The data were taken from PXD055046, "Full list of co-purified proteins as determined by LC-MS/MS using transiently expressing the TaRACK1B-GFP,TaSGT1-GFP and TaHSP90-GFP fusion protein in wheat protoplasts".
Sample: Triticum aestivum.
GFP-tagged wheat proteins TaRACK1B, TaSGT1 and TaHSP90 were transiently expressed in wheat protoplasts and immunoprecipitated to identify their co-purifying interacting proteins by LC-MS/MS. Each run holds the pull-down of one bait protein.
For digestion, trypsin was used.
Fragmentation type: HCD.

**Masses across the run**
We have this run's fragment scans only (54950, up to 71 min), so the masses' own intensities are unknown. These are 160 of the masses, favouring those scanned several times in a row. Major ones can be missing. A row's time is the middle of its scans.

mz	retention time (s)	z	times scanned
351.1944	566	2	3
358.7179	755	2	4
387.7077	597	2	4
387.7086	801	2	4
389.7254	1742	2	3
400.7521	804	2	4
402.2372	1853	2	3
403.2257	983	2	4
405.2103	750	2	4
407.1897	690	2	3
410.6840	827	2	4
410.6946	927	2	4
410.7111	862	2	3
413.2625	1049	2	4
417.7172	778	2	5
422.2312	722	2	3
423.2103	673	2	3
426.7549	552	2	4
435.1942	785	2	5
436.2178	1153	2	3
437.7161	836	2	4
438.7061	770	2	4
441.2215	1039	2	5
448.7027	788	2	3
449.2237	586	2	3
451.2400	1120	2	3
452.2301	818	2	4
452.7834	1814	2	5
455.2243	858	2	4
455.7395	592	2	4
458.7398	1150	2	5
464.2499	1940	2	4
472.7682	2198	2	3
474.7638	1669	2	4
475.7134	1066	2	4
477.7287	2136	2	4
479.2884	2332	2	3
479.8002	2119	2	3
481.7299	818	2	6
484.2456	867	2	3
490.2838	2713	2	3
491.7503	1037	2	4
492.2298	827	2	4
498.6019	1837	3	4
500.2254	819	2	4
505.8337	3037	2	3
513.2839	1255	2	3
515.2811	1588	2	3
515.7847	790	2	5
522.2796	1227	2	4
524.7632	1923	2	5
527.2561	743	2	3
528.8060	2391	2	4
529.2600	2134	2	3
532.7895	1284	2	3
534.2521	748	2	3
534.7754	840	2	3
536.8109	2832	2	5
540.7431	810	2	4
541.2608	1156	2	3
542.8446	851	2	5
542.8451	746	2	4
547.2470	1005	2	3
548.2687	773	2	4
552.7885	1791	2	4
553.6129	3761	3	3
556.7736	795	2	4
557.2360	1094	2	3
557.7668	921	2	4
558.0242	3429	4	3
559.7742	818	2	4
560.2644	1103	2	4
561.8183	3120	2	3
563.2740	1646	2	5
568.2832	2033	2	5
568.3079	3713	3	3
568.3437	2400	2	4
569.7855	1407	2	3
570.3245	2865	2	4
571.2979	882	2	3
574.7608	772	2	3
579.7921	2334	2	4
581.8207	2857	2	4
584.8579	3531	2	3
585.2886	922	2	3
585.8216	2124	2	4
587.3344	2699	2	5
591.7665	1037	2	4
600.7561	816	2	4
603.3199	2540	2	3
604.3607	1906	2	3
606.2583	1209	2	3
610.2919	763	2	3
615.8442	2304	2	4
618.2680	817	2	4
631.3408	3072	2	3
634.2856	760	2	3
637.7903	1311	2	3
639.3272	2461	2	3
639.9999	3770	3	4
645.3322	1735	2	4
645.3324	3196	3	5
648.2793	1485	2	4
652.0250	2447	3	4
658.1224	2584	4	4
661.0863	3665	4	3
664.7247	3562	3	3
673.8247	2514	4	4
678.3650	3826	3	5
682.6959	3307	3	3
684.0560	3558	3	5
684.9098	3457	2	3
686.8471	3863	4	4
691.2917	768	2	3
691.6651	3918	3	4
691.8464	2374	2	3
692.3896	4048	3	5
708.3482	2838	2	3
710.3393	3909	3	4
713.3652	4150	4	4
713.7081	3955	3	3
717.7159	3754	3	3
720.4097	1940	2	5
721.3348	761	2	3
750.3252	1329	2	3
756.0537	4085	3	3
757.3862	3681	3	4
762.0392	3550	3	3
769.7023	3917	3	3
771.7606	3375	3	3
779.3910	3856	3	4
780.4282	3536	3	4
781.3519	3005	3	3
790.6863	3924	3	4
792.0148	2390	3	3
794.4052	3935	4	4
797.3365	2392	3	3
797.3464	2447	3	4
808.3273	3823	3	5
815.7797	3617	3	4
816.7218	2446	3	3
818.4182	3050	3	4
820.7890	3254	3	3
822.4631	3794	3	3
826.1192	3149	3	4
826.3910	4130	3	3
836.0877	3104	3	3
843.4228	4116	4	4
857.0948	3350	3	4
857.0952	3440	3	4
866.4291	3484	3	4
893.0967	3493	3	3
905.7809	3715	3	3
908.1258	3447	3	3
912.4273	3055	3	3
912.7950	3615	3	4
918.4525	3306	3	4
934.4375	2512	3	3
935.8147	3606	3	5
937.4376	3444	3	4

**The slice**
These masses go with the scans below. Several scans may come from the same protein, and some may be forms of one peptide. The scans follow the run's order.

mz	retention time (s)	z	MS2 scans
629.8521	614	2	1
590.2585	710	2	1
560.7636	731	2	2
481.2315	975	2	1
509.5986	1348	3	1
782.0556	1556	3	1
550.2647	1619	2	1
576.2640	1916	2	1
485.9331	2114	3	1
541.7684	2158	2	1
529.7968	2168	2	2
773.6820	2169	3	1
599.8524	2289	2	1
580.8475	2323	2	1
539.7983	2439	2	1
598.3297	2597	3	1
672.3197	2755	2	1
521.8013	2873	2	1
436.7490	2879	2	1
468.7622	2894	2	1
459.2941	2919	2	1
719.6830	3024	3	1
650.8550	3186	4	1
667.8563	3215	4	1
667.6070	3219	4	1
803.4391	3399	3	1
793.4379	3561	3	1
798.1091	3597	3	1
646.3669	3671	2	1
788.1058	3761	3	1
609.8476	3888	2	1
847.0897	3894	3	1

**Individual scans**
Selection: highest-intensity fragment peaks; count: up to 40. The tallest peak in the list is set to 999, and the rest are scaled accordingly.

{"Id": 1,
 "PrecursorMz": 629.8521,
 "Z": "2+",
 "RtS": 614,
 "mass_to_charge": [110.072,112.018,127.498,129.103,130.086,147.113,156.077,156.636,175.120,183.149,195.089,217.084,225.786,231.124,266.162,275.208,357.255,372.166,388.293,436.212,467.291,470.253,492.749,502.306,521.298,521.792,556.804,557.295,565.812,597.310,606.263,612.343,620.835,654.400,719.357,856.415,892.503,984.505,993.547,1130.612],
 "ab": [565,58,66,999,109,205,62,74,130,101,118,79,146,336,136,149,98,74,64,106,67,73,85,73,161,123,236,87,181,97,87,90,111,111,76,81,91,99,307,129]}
Rank 1: KHTTHHEIKK (99%)
From: Large ribosomal subunit protein bL33c (rpl33, Q95H56)
Fragment matches:
m/z 110.07: H immonium
m/z 129.10: y1-H2O
m/z 130.09: y1-NH3
m/z 147.11: y1
m/z 266.16: b2
m/z 275.21: y2
m/z 388.29: y3
m/z 436.21: b7(2+)
m/z 556.80: b9(2+)
m/z 557.30: y9-NH3(2+)
m/z 565.81: y9(2+)
m/z 654.40: y5
m/z 892.50: y7
m/z 984.51: b8
m/z 993.55: y8
m/z 1130.61: y9

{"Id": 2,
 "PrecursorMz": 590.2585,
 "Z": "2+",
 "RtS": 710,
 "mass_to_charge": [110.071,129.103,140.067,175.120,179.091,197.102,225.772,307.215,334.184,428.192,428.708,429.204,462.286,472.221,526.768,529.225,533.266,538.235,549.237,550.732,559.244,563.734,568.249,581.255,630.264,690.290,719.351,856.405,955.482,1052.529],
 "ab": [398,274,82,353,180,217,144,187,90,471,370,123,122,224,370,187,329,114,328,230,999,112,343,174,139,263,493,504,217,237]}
Rank 1: not identified
A peptide near this m/z would explain some peaks: KPVHWSPSSR (2+, m/z 590.81): y1 175.12, b4 462.29, y5 533.27, y6 719.35, y7 856.41, y9 1052.53

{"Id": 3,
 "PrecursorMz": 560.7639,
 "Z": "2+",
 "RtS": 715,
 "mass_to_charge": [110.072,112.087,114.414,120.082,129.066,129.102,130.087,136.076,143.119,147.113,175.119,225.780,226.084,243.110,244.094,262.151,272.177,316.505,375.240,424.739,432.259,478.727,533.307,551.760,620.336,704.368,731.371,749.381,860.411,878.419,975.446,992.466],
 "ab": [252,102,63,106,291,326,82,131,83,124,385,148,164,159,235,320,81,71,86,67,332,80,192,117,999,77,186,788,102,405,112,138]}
Rank 1: GANEESTGISR (99%)
From: Large ribosomal subunit protein bL33c (rpl33, Q95H56)
Fragment matches:
m/z 112.09: R-NH3 immonium
m/z 129.07: b2
m/z 175.12: y1
m/z 226.08: b3-NH3
m/z 243.11: b3
m/z 244.09: int. NE
m/z 262.15: y2
m/z 375.24: y3
m/z 432.26: y4
m/z 533.31: y5
m/z 551.76: parent-H2O(2+)
m/z 620.34: y6
m/z 731.37: y7-H2O
m/z 749.38: y7
m/z 860.41: y8-H2O
m/z 878.42: y8
m/z 975.45: y9-NH3
m/z 992.47: y9

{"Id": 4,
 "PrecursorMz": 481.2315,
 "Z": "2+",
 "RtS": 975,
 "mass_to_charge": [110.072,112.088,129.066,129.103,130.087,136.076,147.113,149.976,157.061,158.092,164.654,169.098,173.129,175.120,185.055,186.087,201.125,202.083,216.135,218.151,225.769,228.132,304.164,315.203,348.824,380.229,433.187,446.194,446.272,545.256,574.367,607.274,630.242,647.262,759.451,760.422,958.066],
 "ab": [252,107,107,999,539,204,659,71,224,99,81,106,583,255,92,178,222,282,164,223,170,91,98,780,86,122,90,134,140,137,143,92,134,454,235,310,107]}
Rank 1: unknown

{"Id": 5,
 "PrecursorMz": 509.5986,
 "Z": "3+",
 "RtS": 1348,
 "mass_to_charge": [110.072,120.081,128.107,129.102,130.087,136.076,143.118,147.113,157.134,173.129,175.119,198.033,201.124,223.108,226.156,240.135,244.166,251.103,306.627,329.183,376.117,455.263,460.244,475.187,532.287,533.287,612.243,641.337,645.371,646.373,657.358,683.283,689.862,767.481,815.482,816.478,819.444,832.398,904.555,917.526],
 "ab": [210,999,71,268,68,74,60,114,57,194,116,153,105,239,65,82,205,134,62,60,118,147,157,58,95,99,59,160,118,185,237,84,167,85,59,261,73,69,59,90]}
Rank 1: unknown

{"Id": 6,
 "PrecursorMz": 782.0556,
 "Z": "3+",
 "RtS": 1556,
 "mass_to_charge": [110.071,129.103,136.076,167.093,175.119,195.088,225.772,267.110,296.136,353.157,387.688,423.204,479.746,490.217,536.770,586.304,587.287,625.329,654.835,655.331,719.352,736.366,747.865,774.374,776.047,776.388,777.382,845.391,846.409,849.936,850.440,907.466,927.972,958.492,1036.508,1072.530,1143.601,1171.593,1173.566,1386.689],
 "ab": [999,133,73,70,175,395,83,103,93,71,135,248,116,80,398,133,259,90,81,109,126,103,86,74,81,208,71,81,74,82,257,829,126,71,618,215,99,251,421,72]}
Rank 1: HGTGHGVGAALNVHEGPQSISYR (99%)
From: Uncharacterized protein (LOC123046185, A0A3B5XY55)
Fragment matches:
m/z 110.07: H immonium
m/z 136.08: Y immonium
m/z 167.09: a2
m/z 175.12: y1
m/z 195.09: b2
m/z 267.11: int. HE
m/z 296.14: b3
m/z 353.16: b4
m/z 387.69: b9(2+)
m/z 423.20: b10(2+)
m/z 479.75: b11(2+)
m/z 490.22: b5
m/z 536.77: b12(2+)
m/z 586.30: b13(2+)
m/z 587.29: y10(2+)
m/z 625.33: y5
m/z 654.84: b14(2+)
m/z 655.33: b14(2+)+i
m/z 719.35: b15(2+)
m/z 736.37: y6-NH3
m/z 747.87: b16(2+)
m/z 774.37: b9
m/z 776.05: parent-H2O(3+)
m/z 776.39: parent-NH3(3+)
m/z 777.38: y14-NH3(2+)
m/z 845.39: b10
m/z 849.94: y16(2+)
m/z 850.44: y7
m/z 907.47: y8
m/z 927.97: y18(2+)
m/z 958.49: b11
m/z 1036.51: y9
m/z 1072.53: b12
m/z 1143.60: a13
m/z 1171.59: b13
m/z 1173.57: y10
m/z 1386.69: y12

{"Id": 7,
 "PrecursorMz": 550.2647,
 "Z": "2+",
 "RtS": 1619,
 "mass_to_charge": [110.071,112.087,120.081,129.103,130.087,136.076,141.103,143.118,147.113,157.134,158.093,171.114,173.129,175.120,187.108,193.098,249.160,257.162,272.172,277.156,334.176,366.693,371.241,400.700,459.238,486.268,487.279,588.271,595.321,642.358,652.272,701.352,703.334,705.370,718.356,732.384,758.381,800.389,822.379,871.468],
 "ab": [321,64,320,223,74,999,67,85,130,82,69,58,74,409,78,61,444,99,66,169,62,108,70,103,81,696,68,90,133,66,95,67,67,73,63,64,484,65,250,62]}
Rank 1: YLGLENM[+15.9949]SR selected as M+1 (95%)
From: AP-2 complex subunit alpha (CFC21_069414, A0A9R1KQQ1)
Fragment matches:
m/z 112.09: R-NH3 immonium
m/z 136.08: Y immonium
m/z 158.09: y1-NH3
m/z 175.12: y1
m/z 249.16: a2
m/z 277.16: b2
m/z 334.18: b3
m/z 588.27: y5-CH4SO
m/z 652.27: y5
m/z 758.38: y7-CH4SO
m/z 822.38: y7
m/z 871.47: y8-CH4SO

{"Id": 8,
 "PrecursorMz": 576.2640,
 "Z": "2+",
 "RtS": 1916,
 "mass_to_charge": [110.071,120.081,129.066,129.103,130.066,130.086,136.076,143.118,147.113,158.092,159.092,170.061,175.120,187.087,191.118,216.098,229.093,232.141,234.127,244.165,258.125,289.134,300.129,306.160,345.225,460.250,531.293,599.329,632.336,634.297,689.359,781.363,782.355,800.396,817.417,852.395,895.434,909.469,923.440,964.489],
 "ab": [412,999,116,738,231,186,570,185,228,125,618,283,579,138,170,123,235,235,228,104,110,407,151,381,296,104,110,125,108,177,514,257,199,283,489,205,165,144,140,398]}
Rank 1: NNAAFWTDGR (99%)
From: Uncharacterized protein (LOC123046185, A0A3B5XY55)
Fragment matches:
m/z 120.08: F immonium
m/z 158.09: y1-NH3
m/z 159.09: W immonium
m/z 175.12: y1
m/z 229.09: b2
m/z 232.14: y2
m/z 300.13: b3
m/z 634.30: y5
m/z 781.36: y6
m/z 852.40: y7
m/z 923.44: y8
Likely also present: WFQGTADAVR (2+, m/z 575.78): y3 345.23, y4 460.25, y5 531.29, y6 632.34, y7 689.36, y8 817.42, y9 964.49

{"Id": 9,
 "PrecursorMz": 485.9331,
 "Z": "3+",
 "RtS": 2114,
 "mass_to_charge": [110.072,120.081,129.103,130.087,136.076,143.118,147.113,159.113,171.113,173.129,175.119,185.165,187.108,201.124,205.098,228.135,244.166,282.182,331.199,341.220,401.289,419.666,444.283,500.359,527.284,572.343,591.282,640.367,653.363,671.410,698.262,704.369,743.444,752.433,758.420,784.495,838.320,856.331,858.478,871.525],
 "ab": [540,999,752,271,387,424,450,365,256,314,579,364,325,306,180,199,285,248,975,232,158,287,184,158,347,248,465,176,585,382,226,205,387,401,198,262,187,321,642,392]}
Rank 1: KGPALADVLAEM[+15.9949]PK (90%)
From: AP-2 complex subunit alpha (CFC21_069414, A0A9R1KQQ1)
Fragment matches:
m/z 129.10: y1-H2O
m/z 130.09: y1-NH3
m/z 147.11: y1
m/z 244.17: y2
m/z 527.28: y5-CH4SO
m/z 591.28: y5
m/z 640.37: y6-CH4SO
m/z 653.36: b7
m/z 704.37: y6
m/z 752.43: b8
Likely also present: VSLVQIPSK (2+, m/z 485.80): b2 187.11, y3 331.20, y4 444.28, y5 572.34, y6 671.41, y7 784.50, y8 871.53

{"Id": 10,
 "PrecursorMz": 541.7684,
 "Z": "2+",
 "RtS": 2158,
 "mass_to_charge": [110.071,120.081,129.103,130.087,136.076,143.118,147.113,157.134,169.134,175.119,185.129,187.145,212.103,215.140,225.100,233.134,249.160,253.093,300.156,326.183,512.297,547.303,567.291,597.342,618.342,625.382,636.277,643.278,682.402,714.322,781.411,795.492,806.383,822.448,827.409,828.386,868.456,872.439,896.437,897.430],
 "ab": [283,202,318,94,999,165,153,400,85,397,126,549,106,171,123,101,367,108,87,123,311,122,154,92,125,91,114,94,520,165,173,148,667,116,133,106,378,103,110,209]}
Rank 1: YLGLENMSR (90%)
From: AP-2 complex subunit alpha (CFC21_069414, A0A9R1KQQ1)
Fragment matches:
m/z 136.08: Y immonium
m/z 175.12: y1
m/z 249.16: a2
m/z 300.16: int. GLE
m/z 636.28: y5
m/z 806.38: y7
Likely also present: VQDHYALLGLSHLR (3+, m/z 541.30): y4 512.30, y5 625.38, y6 682.40, b6 714.32, b7 827.41

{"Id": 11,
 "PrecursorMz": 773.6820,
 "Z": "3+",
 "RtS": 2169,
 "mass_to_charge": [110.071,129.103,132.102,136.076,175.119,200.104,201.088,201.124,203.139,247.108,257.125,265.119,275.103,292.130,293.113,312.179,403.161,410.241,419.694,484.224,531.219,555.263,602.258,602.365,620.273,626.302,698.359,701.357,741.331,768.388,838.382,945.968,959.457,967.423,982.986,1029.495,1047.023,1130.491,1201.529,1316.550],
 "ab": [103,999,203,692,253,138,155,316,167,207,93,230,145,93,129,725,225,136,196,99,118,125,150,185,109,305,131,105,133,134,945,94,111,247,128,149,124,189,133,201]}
Rank 1: EYQQALGNVDAYEPDAAGDHR (99%)
From: DNA-directed RNA polymerase RpoA/D/Rpb3-type domain-containing protein (CFC21_077111, A0A9R1KZ95)
Fragment matches:
m/z 110.07: H immonium
m/z 136.08: Y immonium
m/z 175.12: y1
m/z 200.10: int. QA
m/z 257.13: int. QQ
m/z 265.12: a2
m/z 275.10: b2-H2O
m/z 292.13: int. YQ
m/z 293.11: b2
m/z 312.18: y2
m/z 403.16: b3-H2O
m/z 419.69: y8(2+)
m/z 484.22: y4
m/z 531.22: b4-H2O
m/z 555.26: y5
m/z 602.26: b5-H2O
m/z 620.27: b5
m/z 626.30: y6
m/z 741.33: y7
m/z 838.38: y8
m/z 967.42: y9
m/z 1130.49: y10
m/z 1201.53: y11
m/z 1316.55: y12

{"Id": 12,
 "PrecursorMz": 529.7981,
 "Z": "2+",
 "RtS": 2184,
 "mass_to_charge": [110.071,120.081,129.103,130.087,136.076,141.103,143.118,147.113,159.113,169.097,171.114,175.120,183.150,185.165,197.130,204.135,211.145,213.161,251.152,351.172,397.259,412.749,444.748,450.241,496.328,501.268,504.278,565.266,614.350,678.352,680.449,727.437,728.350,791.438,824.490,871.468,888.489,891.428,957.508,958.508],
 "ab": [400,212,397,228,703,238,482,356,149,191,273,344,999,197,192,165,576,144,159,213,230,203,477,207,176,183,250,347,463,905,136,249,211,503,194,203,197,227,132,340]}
Rank 1: VAPLLDVM[+15.9949]GK (99%)
From: Glyoxylate/succinic semialdehyde reductase 2, chloroplastic (LOC123078433, A0A3B6GSI8)
Fragment matches:
m/z 129.10: y1-H2O
m/z 130.09: y1-NH3
m/z 143.12: a2
m/z 147.11: y1
m/z 171.11: b2
m/z 204.14: y2
m/z 351.17: y3
m/z 412.75: y8-CH4SO(2+)
m/z 444.75: y8(2+)
m/z 450.24: y4
m/z 501.27: y5-CH4SO
m/z 565.27: y5
m/z 614.35: y6-CH4SO
m/z 678.35: y6
m/z 727.44: y7-CH4SO
m/z 791.44: y7
m/z 824.49: y8-CH4SO
m/z 871.47: y8-NH3
m/z 888.49: y8

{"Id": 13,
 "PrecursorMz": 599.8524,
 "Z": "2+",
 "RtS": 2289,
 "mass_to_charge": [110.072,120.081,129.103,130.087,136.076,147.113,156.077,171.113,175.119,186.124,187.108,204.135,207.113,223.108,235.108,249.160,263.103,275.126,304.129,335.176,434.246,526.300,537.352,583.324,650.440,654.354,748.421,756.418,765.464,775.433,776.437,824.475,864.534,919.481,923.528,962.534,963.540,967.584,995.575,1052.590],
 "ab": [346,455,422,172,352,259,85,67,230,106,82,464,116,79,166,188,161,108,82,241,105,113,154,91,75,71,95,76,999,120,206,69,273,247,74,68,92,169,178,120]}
Rank 1: RVAPLLDVMGK (99%)
From: Glyoxylate/succinic semialdehyde reductase 2, chloroplastic (LOC123078433, A0A3B6GSI8)
Fragment matches:
m/z 129.10: y1-H2O
m/z 130.09: y1-NH3
m/z 147.11: y1
m/z 171.11: int. VA
m/z 186.12: y2-H2O
m/z 187.11: y2-NH3
m/z 204.14: y2
m/z 335.18: y3
m/z 434.25: y4
m/z 537.35: b5
m/z 650.44: b6
m/z 765.46: b7
m/z 775.43: y7
m/z 864.53: b8
m/z 967.58: a9
m/z 995.58: b9
m/z 1052.59: b10

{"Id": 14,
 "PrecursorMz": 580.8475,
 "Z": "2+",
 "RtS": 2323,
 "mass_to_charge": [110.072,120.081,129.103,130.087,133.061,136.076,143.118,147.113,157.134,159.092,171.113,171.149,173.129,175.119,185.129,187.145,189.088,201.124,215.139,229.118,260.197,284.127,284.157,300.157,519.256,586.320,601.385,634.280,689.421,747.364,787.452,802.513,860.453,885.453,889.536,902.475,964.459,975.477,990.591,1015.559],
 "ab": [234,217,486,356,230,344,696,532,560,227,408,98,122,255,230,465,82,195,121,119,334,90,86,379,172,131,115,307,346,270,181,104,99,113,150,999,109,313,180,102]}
Rank 1: AVTSLGSTLAIK (99%)
From: D-ribulose kinase (A0A3B5ZNV9)
Fragment matches:
m/z 129.10: y1-H2O
m/z 130.09: y1-NH3
m/z 143.12: a2
m/z 147.11: y1
m/z 171.11: b2
m/z 260.20: y2
m/z 689.42: y7
m/z 802.51: y8
m/z 889.54: y9
m/z 990.59: y10
Likely also present: AIDLIDEAGSR (2+, m/z 580.30): y1 175.12, b2 185.13, b3 300.16, y5 519.26, y6 634.28, y7 747.36, y8 860.45, y9 975.48

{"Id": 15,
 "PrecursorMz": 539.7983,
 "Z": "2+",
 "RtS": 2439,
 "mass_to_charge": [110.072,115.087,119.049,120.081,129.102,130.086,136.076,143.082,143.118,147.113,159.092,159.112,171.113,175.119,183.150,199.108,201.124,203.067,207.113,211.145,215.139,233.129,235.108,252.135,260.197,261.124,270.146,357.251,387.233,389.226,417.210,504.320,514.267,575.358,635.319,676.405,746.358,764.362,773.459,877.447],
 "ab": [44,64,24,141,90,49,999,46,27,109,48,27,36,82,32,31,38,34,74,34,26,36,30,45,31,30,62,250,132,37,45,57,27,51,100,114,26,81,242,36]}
Rank 1: AAYPTAFPLK (99%)
From: Glyoxylate/succinic semialdehyde reductase 2, chloroplastic (LOC123078433, A0A3B6GSI8)
Fragment matches:
m/z 115.09: a2
m/z 120.08: F immonium
m/z 129.10: y1-H2O
m/z 130.09: y1-NH3
m/z 136.08: Y immonium
m/z 143.08: b2
m/z 147.11: y1
m/z 171.11: int. PT-CO
m/z 183.15: int. PL-CO
m/z 199.11: int. PT
m/z 207.11: int. AY-CO
m/z 211.15: int. PL
m/z 233.13: int. YP-CO
m/z 235.11: int. AY
m/z 252.14: int. PTA-H2O
m/z 260.20: y2
m/z 261.12: int. YP
m/z 270.15: int. PTA
m/z 357.25: y3
m/z 387.23: y7(2+)
m/z 504.32: y4
m/z 514.27: int. PTAFP
m/z 575.36: y5
m/z 676.41: y6
m/z 773.46: y7

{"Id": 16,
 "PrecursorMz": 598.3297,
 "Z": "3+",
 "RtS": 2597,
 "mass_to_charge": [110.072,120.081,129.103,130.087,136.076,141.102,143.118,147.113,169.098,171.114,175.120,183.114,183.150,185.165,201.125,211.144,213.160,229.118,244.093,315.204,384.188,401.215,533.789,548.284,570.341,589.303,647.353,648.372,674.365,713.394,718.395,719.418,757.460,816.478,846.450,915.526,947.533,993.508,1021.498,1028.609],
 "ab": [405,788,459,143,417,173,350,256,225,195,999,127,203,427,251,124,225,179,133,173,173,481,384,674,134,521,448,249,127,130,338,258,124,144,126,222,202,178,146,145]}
Rank 1: VLQGHIALDQAVFPER (99%)
From: Uncharacterized protein (LOC123046185, A0A3B5XY55)
Fragment matches:
m/z 110.07: H immonium
m/z 120.08: F immonium
m/z 143.12: int. AV-CO
m/z 171.11: int. AV
m/z 175.12: y1
m/z 185.17: a2
m/z 201.13: int. LD-CO
m/z 213.16: b2
m/z 229.12: int. LD
m/z 244.09: int. DQ
m/z 384.19: y3-NH3
m/z 401.22: y3
m/z 548.28: y4
m/z 647.35: y5
m/z 718.40: y6
m/z 719.42: b7
m/z 846.45: y7
m/z 947.53: b9

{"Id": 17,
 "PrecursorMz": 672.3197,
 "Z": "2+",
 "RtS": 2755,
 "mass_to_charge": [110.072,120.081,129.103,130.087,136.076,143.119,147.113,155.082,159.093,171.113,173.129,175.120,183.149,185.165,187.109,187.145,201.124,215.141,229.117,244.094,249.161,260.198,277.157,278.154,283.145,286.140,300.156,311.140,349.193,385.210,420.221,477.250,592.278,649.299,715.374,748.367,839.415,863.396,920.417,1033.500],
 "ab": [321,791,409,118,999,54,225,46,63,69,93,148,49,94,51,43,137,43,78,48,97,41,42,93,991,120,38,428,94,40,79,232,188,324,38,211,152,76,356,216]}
Rank 1: FYLGDVGN[+0.9840]GAAMK (99%)
From: Glyoxylate/succinic semialdehyde reductase 2, chloroplastic (LOC123078433, A0A3B6GSI8)
Fragment matches:
m/z 120.08: F immonium
m/z 129.10: y1-H2O
m/z 130.09: y1-NH3
m/z 136.08: Y immonium
m/z 143.12: int. LG-CO
m/z 147.11: y1
m/z 171.11: int. LG
m/z 244.09: int. N[+0.9840]GA
m/z 249.16: int. YL-CO
m/z 277.16: int. YL
m/z 278.15: y2
m/z 283.15: a2
m/z 286.14: int. LGD
m/z 311.14: b2
m/z 349.19: y3
m/z 385.21: int. LGDV
m/z 477.25: y5
m/z 592.28: y6
m/z 649.30: y7
m/z 748.37: y8
m/z 863.40: y9
m/z 920.42: y10
m/z 1033.50: y11

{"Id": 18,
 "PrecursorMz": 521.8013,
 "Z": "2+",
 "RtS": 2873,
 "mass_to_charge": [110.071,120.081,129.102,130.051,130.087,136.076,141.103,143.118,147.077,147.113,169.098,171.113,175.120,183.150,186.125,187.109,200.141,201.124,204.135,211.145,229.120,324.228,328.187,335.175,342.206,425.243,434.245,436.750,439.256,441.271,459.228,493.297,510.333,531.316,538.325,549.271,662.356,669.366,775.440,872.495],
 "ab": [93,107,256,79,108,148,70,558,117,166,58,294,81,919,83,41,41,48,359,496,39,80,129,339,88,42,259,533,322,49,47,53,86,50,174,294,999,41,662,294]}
Compared with scan 12, the neutral mass is about 15.99 Da lighter. Recurring here: scan 12's b2, y1 and y2. Shifted by that mass: that scan's y3 to 335.18, y4 to 434.25, y5 to 549.27, y6 to 662.36, y7 to 775.44.
Rank 1: VAPLLDVMGK (99%)
From: Glyoxylate/succinic semialdehyde reductase 2, chloroplastic (LOC123078433, A0A3B6GSI8)
Fragment matches:
m/z 129.10: y1-H2O
m/z 130.09: y1-NH3
m/z 141.10: int. AP-CO
m/z 143.12: a2
m/z 147.11: y1
m/z 169.10: int. AP
m/z 171.11: b2
m/z 183.15: int. PL-CO
m/z 186.13: y2-H2O
m/z 187.11: y2-NH3
m/z 201.12: int. LD-CO
m/z 204.14: y2
m/z 211.15: int. PL
m/z 229.12: int. LD
m/z 324.23: int. PLL
m/z 328.19: int. LDV
m/z 335.18: y3
m/z 434.25: y4
m/z 436.75: y8(2+)
m/z 439.26: int. PLLD
m/z 441.27: int. LLDV
m/z 459.23: int. LDVM
m/z 538.33: int. PLLDV
m/z 549.27: y5
m/z 662.36: y6
m/z 669.37: int. PLLDVM
m/z 775.44: y7
m/z 872.50: y8

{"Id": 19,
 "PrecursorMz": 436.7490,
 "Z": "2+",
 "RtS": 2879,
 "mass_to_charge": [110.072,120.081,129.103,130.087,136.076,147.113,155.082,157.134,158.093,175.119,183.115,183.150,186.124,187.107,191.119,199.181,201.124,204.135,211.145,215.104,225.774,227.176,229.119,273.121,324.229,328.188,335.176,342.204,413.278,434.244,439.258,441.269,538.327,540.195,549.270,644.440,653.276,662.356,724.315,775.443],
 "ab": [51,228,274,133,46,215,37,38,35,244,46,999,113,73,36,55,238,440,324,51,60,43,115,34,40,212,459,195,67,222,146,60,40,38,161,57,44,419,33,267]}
Relative to scan 18, this peptide measures about 170.10 Da lighter. Shared peaks include scan 18's y1, y2, y3, y4, y5, y6 and y7.
Rank 1: PLLDVMGK (99%)
From: Glyoxylate/succinic semialdehyde reductase 2, chloroplastic (LOC123078433, A0A3B6GSI8)
Fragment matches:
m/z 129.10: y1-H2O
m/z 130.09: y1-NH3
m/z 147.11: y1
m/z 183.15: a2
m/z 186.12: y2-H2O
m/z 187.11: y2-NH3
m/z 199.18: int. LL-CO
m/z 201.12: int. LD-CO
m/z 204.14: y2
m/z 211.15: b2
m/z 215.10: int. DV
m/z 227.18: int. LL
m/z 229.12: int. LD
m/z 324.23: b3
m/z 328.19: int. LDV
m/z 335.18: y3
m/z 342.20: int. LLD
m/z 434.24: y4
m/z 439.26: b4
m/z 441.27: int. LLDV
m/z 538.33: b5
m/z 549.27: y5
m/z 662.36: y6
m/z 775.44: y7

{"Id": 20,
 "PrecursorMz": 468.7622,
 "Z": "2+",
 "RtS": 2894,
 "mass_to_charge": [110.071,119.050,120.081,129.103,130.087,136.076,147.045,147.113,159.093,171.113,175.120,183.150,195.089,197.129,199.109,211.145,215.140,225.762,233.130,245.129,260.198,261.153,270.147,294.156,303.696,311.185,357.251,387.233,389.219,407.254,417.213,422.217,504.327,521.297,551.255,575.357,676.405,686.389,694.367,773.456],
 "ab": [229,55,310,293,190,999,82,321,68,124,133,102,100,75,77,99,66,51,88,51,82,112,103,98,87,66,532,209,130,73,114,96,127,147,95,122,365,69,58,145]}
Against scan 15, the neutral mass is about 142.07 Da lighter. The peaks in common include scan 15's y1, y2, y3, y5, y6, y7 and y7(2+).
Rank 1: YPTAFPLK (99%)
From: Glyoxylate/succinic semialdehyde reductase 2, chloroplastic (LOC123078433, A0A3B6GSI8)
Fragment matches:
m/z 120.08: F immonium
m/z 129.10: y1-H2O
m/z 130.09: y1-NH3
m/z 136.08: Y immonium
m/z 147.11: y1
m/z 171.11: int. PT-CO
m/z 183.15: int. PL-CO
m/z 199.11: int. PT
m/z 211.15: int. PL
m/z 233.13: a2
m/z 245.13: int. FP
m/z 260.20: y2
m/z 270.15: int. PTA
m/z 357.25: y3
m/z 387.23: y7(2+)
m/z 417.21: int. PTAF
m/z 575.36: y5
m/z 676.41: y6
m/z 773.46: y7

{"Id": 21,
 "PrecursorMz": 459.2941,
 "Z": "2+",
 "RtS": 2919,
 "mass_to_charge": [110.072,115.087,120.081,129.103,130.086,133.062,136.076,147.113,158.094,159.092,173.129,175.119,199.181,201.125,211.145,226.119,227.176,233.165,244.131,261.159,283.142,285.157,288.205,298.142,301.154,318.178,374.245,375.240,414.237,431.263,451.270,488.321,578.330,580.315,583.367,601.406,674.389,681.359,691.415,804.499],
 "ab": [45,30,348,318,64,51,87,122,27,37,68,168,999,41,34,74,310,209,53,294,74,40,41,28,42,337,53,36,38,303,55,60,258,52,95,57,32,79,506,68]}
Rank 1: LILFLGNK (99%)
From: AP-2 complex subunit alpha (CFC21_069414, A0A9R1KQQ1)
Fragment matches:
m/z 120.08: F immonium
m/z 129.10: y1-H2O
m/z 130.09: y1-NH3
m/z 147.11: y1
m/z 199.18: a2
m/z 227.18: b2
m/z 244.13: y2-NH3
m/z 261.16: y2
m/z 285.16: int. LGN
m/z 301.15: y3-NH3
m/z 318.18: y3
m/z 374.25: int. ILF
m/z 414.24: y4-NH3
m/z 431.26: y4
m/z 578.33: y5
m/z 674.39: y6-NH3
m/z 691.42: y6
m/z 804.50: y7

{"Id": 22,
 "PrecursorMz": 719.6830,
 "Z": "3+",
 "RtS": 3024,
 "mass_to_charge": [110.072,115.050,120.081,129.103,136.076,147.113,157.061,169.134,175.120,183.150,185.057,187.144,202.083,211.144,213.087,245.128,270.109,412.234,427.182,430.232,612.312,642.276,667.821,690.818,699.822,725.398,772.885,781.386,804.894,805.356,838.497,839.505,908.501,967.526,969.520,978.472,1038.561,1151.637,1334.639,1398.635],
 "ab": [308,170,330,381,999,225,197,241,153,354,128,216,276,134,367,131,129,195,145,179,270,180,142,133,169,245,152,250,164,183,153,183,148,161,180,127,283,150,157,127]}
Rank 1: SNPDVDSQYLAELLAEHQK (90%)
From: K Homology domain-containing protein (CFC21_068476, A0A9R1HP31)
Fragment matches:
m/z 110.07: H immonium
m/z 129.10: y1-H2O
m/z 136.08: Y immonium
m/z 147.11: y1
m/z 185.06: b2-NH3
m/z 202.08: b2
m/z 412.23: y3
m/z 427.18: int. PDVD
m/z 612.31: y5
m/z 642.28: int. PDVDSQ
m/z 725.40: y6
m/z 967.53: y8
m/z 1038.56: y9
m/z 1151.64: y10

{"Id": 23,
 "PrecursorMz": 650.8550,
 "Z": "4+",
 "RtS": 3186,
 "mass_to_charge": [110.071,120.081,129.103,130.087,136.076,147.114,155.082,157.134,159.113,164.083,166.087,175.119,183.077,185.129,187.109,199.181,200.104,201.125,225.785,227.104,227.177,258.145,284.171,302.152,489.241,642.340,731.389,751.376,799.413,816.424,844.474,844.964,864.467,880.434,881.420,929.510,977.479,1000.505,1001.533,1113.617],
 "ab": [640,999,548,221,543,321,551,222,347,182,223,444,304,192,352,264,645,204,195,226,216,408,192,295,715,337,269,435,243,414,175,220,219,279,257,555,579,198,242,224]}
Rank 1: AQLSAQNTVILFEALHTVATHAHK (90%)
From: SEC7 domain-containing protein (LOC123085168, A0A3B6HSC9)
Fragment matches:
m/z 110.07: H immonium
m/z 120.08: F immonium
m/z 129.10: y1-H2O
m/z 130.09: y1-NH3
m/z 147.11: y1
m/z 183.08: b2-NH3
m/z 200.10: b2
m/z 284.17: y2
m/z 731.39: y13(2+)
m/z 844.47: y15(2+)
m/z 864.47: y8
m/z 1001.53: y9

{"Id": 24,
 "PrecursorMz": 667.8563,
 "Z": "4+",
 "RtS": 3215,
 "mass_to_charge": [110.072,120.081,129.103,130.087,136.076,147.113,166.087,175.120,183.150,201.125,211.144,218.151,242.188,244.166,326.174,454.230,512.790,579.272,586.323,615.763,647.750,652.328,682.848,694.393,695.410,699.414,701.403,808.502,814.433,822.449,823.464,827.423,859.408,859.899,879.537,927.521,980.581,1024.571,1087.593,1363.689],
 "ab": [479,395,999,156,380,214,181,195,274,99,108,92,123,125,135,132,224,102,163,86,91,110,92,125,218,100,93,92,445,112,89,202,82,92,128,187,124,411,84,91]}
Rank 1: HAQEILEELLKPVDETQDIYKR selected as M+1 (60%)
From: K Homology domain-containing protein (CFC21_068476, A0A9R1HP31), if the peptide is right
Fragment matches:
m/z 110.07: H immonium
m/z 136.08: Y immonium
m/z 175.12: y1
m/z 694.39: y5
m/z 822.45: y6
m/z 1363.69: y11

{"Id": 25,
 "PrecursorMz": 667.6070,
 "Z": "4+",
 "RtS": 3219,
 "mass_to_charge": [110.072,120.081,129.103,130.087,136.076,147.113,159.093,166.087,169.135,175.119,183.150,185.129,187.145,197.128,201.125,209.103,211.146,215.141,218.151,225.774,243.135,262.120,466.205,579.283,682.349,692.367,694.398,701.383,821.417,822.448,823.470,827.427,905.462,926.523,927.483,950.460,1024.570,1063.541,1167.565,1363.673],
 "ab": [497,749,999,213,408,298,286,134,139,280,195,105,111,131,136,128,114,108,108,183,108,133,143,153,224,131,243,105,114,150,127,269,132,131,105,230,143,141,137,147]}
Rank 1: HAQEILEELLKPVDETQDIYKR (99%)
From: K Homology domain-containing protein (CFC21_068476, A0A9R1HP31)
Fragment matches:
m/z 110.07: H immonium
m/z 136.08: Y immonium
m/z 175.12: y1
m/z 209.10: b2
m/z 466.21: b4
m/z 579.28: b5
m/z 682.35: y11(2+)
m/z 692.37: b6
m/z 694.40: y5
m/z 701.38: b12(2+)
m/z 821.42: b7
m/z 822.45: y6
m/z 950.46: b8
m/z 1063.54: b9
m/z 1167.57: y9
m/z 1363.67: y11

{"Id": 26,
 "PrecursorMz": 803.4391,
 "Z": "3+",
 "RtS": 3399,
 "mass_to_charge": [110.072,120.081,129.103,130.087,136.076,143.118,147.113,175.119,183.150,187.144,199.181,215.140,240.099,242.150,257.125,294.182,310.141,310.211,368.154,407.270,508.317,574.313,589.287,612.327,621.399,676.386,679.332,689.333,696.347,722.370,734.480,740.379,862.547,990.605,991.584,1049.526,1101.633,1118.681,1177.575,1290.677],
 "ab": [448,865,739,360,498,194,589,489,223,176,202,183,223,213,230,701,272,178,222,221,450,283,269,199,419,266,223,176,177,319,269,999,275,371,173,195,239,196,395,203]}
Rank 1: ILM[+15.9949]HTQPPDAGLQQQILTIFK (99%)
From: AP-2 complex subunit alpha (CFC21_069414, A0A9R1KQQ1)
Fragment matches:
m/z 110.07: H immonium
m/z 120.08: F immonium
m/z 129.10: y1-H2O
m/z 130.09: y1-NH3
m/z 147.11: y1
m/z 187.14: int. LT-CO
m/z 199.18: a2
m/z 215.14: int. LT
m/z 242.15: int. LQ
m/z 257.13: int. QQ
m/z 294.18: y2
m/z 310.14: int. PPD
m/z 407.27: y3
m/z 508.32: y4
m/z 589.29: b11(2+)
m/z 612.33: b5
m/z 621.40: y5
m/z 676.39: b6-CH4SO
m/z 722.37: b6-H2O
m/z 734.48: y6
m/z 740.38: b6
m/z 862.55: y7
m/z 990.61: y8
m/z 1049.53: b9
m/z 1101.63: y9-NH3
m/z 1118.68: y9
m/z 1177.58: b11
m/z 1290.68: b12

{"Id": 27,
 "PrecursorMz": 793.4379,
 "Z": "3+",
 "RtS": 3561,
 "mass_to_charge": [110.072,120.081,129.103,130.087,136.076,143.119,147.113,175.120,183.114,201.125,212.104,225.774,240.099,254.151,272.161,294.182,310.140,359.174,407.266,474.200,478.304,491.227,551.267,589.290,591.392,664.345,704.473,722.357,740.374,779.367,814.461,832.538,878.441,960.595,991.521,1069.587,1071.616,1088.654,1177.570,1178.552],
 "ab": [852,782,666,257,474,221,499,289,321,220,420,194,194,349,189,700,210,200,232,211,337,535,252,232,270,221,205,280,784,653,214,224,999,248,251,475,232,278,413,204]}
Rank 1: ILM[+15.9949]HTQPPDAGLQQQILAIFK (99%)
From: a variant or close relative of AP-2 complex subunit alpha (CFC21_069414, A0A9R1KQQ1)
Fragment matches:
m/z 110.07: H immonium
m/z 120.08: F immonium
m/z 129.10: y1-H2O
m/z 130.09: y1-NH3
m/z 147.11: y1
m/z 294.18: y2
m/z 310.14: int. PPD
m/z 407.27: y3
m/z 478.30: y4
m/z 589.29: b11(2+)
m/z 591.39: y5
m/z 704.47: y6
m/z 740.37: b6
m/z 832.54: y7
m/z 960.60: y8
m/z 1071.62: y9-NH3
m/z 1088.65: y9
m/z 1177.57: b11

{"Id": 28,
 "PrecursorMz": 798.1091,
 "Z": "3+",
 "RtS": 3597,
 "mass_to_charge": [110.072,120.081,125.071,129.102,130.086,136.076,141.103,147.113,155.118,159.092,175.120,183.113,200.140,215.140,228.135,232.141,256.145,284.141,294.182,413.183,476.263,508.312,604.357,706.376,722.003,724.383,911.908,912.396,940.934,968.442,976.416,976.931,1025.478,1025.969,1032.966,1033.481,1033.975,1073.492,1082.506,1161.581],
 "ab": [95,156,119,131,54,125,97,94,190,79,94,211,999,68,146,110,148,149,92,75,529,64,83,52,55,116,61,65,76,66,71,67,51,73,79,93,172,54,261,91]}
Against scan 26, this peptide measures about 15.99 Da lighter. Shared peaks include scan 26's y1, y2 and y4. Shifted by that mass: scan 26's b6 to 724.38, b11 to 1161.58.
Rank 1: ILMHTQPPDAGLQQQILTIFK (90%)
From: AP-2 complex subunit alpha (CFC21_069414, A0A9R1KQQ1)
Fragment matches:
m/z 110.07: H immonium
m/z 120.08: F immonium
m/z 129.10: y1-H2O
m/z 130.09: y1-NH3
m/z 147.11: y1
m/z 294.18: y2
m/z 508.31: y4
m/z 706.38: b6-H2O
m/z 724.38: b6
m/z 1161.58: b11

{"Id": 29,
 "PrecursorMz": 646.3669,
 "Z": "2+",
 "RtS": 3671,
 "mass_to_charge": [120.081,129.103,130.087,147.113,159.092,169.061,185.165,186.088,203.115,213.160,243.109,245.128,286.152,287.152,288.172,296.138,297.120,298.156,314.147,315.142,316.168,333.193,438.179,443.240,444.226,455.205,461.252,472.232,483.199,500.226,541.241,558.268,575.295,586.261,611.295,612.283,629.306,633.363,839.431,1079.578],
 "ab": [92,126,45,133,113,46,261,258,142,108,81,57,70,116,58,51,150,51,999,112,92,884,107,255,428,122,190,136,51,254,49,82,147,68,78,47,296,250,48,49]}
Rank 1: LVEAFVPFLEK (90%)
From: SEC7 domain-containing protein (LOC123085168, A0A3B6HSC9)
Fragment matches:
m/z 120.08: F immonium
m/z 129.10: y1-H2O
m/z 130.09: y1-NH3
m/z 147.11: y1
m/z 185.17: a2
m/z 213.16: b2
m/z 633.36: y5
m/z 1079.58: y9

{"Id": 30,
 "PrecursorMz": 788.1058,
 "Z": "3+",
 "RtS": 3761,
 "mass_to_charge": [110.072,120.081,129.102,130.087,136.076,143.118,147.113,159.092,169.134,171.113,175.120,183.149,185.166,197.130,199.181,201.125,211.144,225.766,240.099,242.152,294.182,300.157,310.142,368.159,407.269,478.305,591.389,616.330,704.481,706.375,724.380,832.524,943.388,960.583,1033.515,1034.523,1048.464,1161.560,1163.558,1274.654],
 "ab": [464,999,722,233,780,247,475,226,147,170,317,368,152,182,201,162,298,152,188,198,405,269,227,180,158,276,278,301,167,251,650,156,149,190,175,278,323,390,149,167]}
Against scan 27, the neutral mass is about 16.00 Da lighter. Recurring here: scan 27's y1, y2, y3, y4, y5, y6, y7 and y8. Shifted by that mass: that scan's b6 to 724.38, b11 to 1161.56.
Rank 1: ILMHTQPPDAGLQQQILAIFK (99%)
From: a variant or close relative of AP-2 complex subunit alpha (CFC21_069414, A0A9R1KQQ1)
Fragment matches:
m/z 110.07: H immonium
m/z 120.08: F immonium
m/z 129.10: y1-H2O
m/z 130.09: y1-NH3
m/z 143.12: int. GL-CO
m/z 147.11: y1
m/z 171.11: int. GL
m/z 199.18: a2
m/z 242.15: int. LQ
m/z 294.18: y2
m/z 310.14: int. PPD
m/z 407.27: y3
m/z 478.31: y4
m/z 591.39: y5
m/z 704.48: y6
m/z 706.38: b6-H2O
m/z 724.38: b6
m/z 832.52: y7
m/z 960.58: y8
m/z 1033.52: b9
m/z 1161.56: b11
m/z 1274.65: b12

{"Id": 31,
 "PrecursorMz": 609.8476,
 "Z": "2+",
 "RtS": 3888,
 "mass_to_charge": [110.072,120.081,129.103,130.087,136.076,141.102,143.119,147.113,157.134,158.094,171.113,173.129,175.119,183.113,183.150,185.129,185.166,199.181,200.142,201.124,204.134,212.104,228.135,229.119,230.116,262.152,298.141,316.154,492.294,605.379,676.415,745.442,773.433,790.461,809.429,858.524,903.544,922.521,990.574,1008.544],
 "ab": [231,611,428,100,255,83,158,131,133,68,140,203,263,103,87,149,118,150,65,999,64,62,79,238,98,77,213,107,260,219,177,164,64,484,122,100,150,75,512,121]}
Rank 1: DISLNAIGFLR (99%)
From: SEC7 domain-containing protein (LOC123085168, A0A3B6HSC9)
Fragment matches:
m/z 120.08: F immonium
m/z 143.12: int. IG-CO
m/z 157.13: int. AI-CO
m/z 158.09: y1-NH3
m/z 171.11: int. IG
m/z 175.12: y1
m/z 185.13: int. AI
m/z 200.14: int. LN-CO
m/z 201.12: a2
m/z 228.14: int. LN
m/z 229.12: b2
m/z 298.14: b3-H2O
m/z 316.15: b3
m/z 492.29: y4
m/z 605.38: y5
m/z 676.42: y6
m/z 773.43: y7-NH3
m/z 790.46: y7
m/z 903.54: y8
m/z 990.57: y9

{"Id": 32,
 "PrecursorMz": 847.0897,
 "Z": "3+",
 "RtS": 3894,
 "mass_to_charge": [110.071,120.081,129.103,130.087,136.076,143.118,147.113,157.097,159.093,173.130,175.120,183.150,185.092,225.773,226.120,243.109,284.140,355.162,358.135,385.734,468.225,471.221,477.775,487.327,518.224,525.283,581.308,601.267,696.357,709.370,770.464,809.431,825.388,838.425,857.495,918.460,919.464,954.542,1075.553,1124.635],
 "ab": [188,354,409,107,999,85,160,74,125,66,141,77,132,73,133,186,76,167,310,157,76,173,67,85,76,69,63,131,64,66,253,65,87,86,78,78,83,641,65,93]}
Rank 1: NQDIPQEYTYYGIPSPWLQVK (99%)
From: AP-2 complex subunit alpha (CFC21_069414, A0A9R1KQQ1)
Fragment matches:
m/z 129.10: y1-H2O
m/z 130.09: y1-NH3
m/z 136.08: Y immonium
m/z 147.11: y1
m/z 157.10: int. PS-CO
m/z 159.09: W immonium
m/z 185.09: int. PS
m/z 226.12: int. PQ
m/z 243.11: b2
m/z 284.14: int. PW
m/z 355.16: int. PQE
m/z 358.14: b3
m/z 385.73: y6(2+)
m/z 468.23: int. PSPW
m/z 471.22: b4
m/z 477.78: y8(2+)
m/z 487.33: y4
m/z 518.22: int. PQEY
m/z 525.28: int. PWLQ
m/z 581.31: int. PSPWL
m/z 709.37: int. PSPWLQ
m/z 770.46: y6
m/z 825.39: b7
m/z 857.50: y7
m/z 954.54: y8
m/z 1124.64: y10

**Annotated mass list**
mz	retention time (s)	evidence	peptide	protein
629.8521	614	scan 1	KHTTHHEIKK	rpl33
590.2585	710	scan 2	unknown	-
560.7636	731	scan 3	GANEESTGISR	rpl33
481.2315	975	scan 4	unknown	-
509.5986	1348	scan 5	unknown	-
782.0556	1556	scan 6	HGTGHGVGAALNVHEGPQSISYR	Uncharacterized protein (A0A3B5XY55)
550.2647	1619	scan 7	YLGLENM[+15.9949]SR selected as M+1	AP-2 complex subunit alpha (A0A9R1KQQ1)
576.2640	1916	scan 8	NNAAFWTDGR	Uncharacterized protein (A0A3B5XY55)
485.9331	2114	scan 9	KGPALADVLAEM[+15.9949]PK	AP-2 complex subunit alpha (A0A9R1KQQ1)
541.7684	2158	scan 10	YLGLENMSR	AP-2 complex subunit alpha (A0A9R1KQQ1)
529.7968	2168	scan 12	VAPLLDVM[+15.9949]GK	Glyoxylate/succinic semialdehyde reductase 2, chloroplastic (A0A3B6GSI8)
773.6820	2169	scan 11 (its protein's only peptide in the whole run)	EYQQALGNVDAYEPDAAGDHR	DNA-directed RNA polymerase RpoA/D/Rpb3-type domain-containing protein (A0A9R1KZ95) (rests on one peptide)
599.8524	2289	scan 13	RVAPLLDVMGK	Glyoxylate/succinic semialdehyde reductase 2, chloroplastic (A0A3B6GSI8)
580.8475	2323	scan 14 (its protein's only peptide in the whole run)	AVTSLGSTLAIK	D-ribulose kinase (A0A3B5ZNV9) (rests on one peptide)
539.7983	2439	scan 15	AAYPTAFPLK	Glyoxylate/succinic semialdehyde reductase 2, chloroplastic (A0A3B6GSI8)
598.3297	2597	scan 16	VLQGHIALDQAVFPER	Uncharacterized protein (A0A3B5XY55)
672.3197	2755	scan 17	FYLGDVGN[+0.9840]GAAMK	Glyoxylate/succinic semialdehyde reductase 2, chloroplastic (A0A3B6GSI8)
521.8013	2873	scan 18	VAPLLDVMGK	Glyoxylate/succinic semialdehyde reductase 2, chloroplastic (A0A3B6GSI8)
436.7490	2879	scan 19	PLLDVMGK	Glyoxylate/succinic semialdehyde reductase 2, chloroplastic (A0A3B6GSI8)
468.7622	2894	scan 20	YPTAFPLK	Glyoxylate/succinic semialdehyde reductase 2, chloroplastic (A0A3B6GSI8)
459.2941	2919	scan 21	LILFLGNK	AP-2 complex subunit alpha (A0A9R1KQQ1)
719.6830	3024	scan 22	SNPDVDSQYLAELLAEHQK	K Homology domain-containing protein (A0A9R1HP31)
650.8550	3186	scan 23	AQLSAQNTVILFEALHTVATHAHK	SEC7 domain-containing protein (A0A3B6HSC9)
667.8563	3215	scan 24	HAQEILEELLKPVDETQDIYKR selected as M+1 (uncertain)	K Homology domain-containing protein (A0A9R1HP31), if the peptide is right
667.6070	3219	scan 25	HAQEILEELLKPVDETQDIYKR	K Homology domain-containing protein (A0A9R1HP31)
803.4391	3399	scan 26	ILM[+15.9949]HTQPPDAGLQQQILTIFK	AP-2 complex subunit alpha (A0A9R1KQQ1)
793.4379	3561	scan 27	ILM[+15.9949]HTQPPDAGLQQQILAIFK	a variant or close relative of AP-2 complex subunit alpha (A0A9R1KQQ1)
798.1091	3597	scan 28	ILMHTQPPDAGLQQQILTIFK	AP-2 complex subunit alpha (A0A9R1KQQ1)
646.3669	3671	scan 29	LVEAFVPFLEK	SEC7 domain-containing protein (A0A3B6HSC9)
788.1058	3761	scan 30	ILMHTQPPDAGLQQQILAIFK	a variant or close relative of AP-2 complex subunit alpha (A0A9R1KQQ1)
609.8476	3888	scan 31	DISLNAIGFLR	SEC7 domain-containing protein (A0A3B6HSC9)
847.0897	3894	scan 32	NQDIPQEYTYYGIPSPWLQVK	AP-2 complex subunit alpha (A0A9R1KQQ1)

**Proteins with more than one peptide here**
- Scans 1 and 3: 2 peptides of Large ribosomal subunit protein bL33c (rpl33, Q95H56). These scans cover residues 22-32 and 57-66 of its 66 residues.
- Scans 6, 8 and 16: 3 peptides of Uncharacterized protein (LOC123046185, A0A3B5XY55). These scans cover residues 143-152, 550-565 and 588-610 of its 718 residues.
- Scans 7, 9, 10, 21, 26, 27, 28, 30 and 32: 6 peptides of AP-2 complex subunit alpha (CFC21_069414, A0A9R1KQQ1) or of its close relatives.
- Scans 12, 13, 15, 17, 18, 19 and 20: 6 peptides of Glyoxylate/succinic semialdehyde reductase 2, chloroplastic (LOC123078433, A0A3B6GSI8). These scans cover residues 194-204, 207-219 and 274-283 of its 342 residues.
- Scans 22 and 25: 2 peptides of K Homology domain-containing protein (CFC21_068476, A0A9R1HP31). These scans cover residues 22-40 and 222-243 of its 281 residues. Scan 24 may belong here too.
- Scans 23, 29 and 31: 3 peptides of SEC7 domain-containing protein (LOC123085168, A0A3B6HSC9). These scans cover residues 21-31, 1297-1307 and 1597-1620 of its 1788 residues.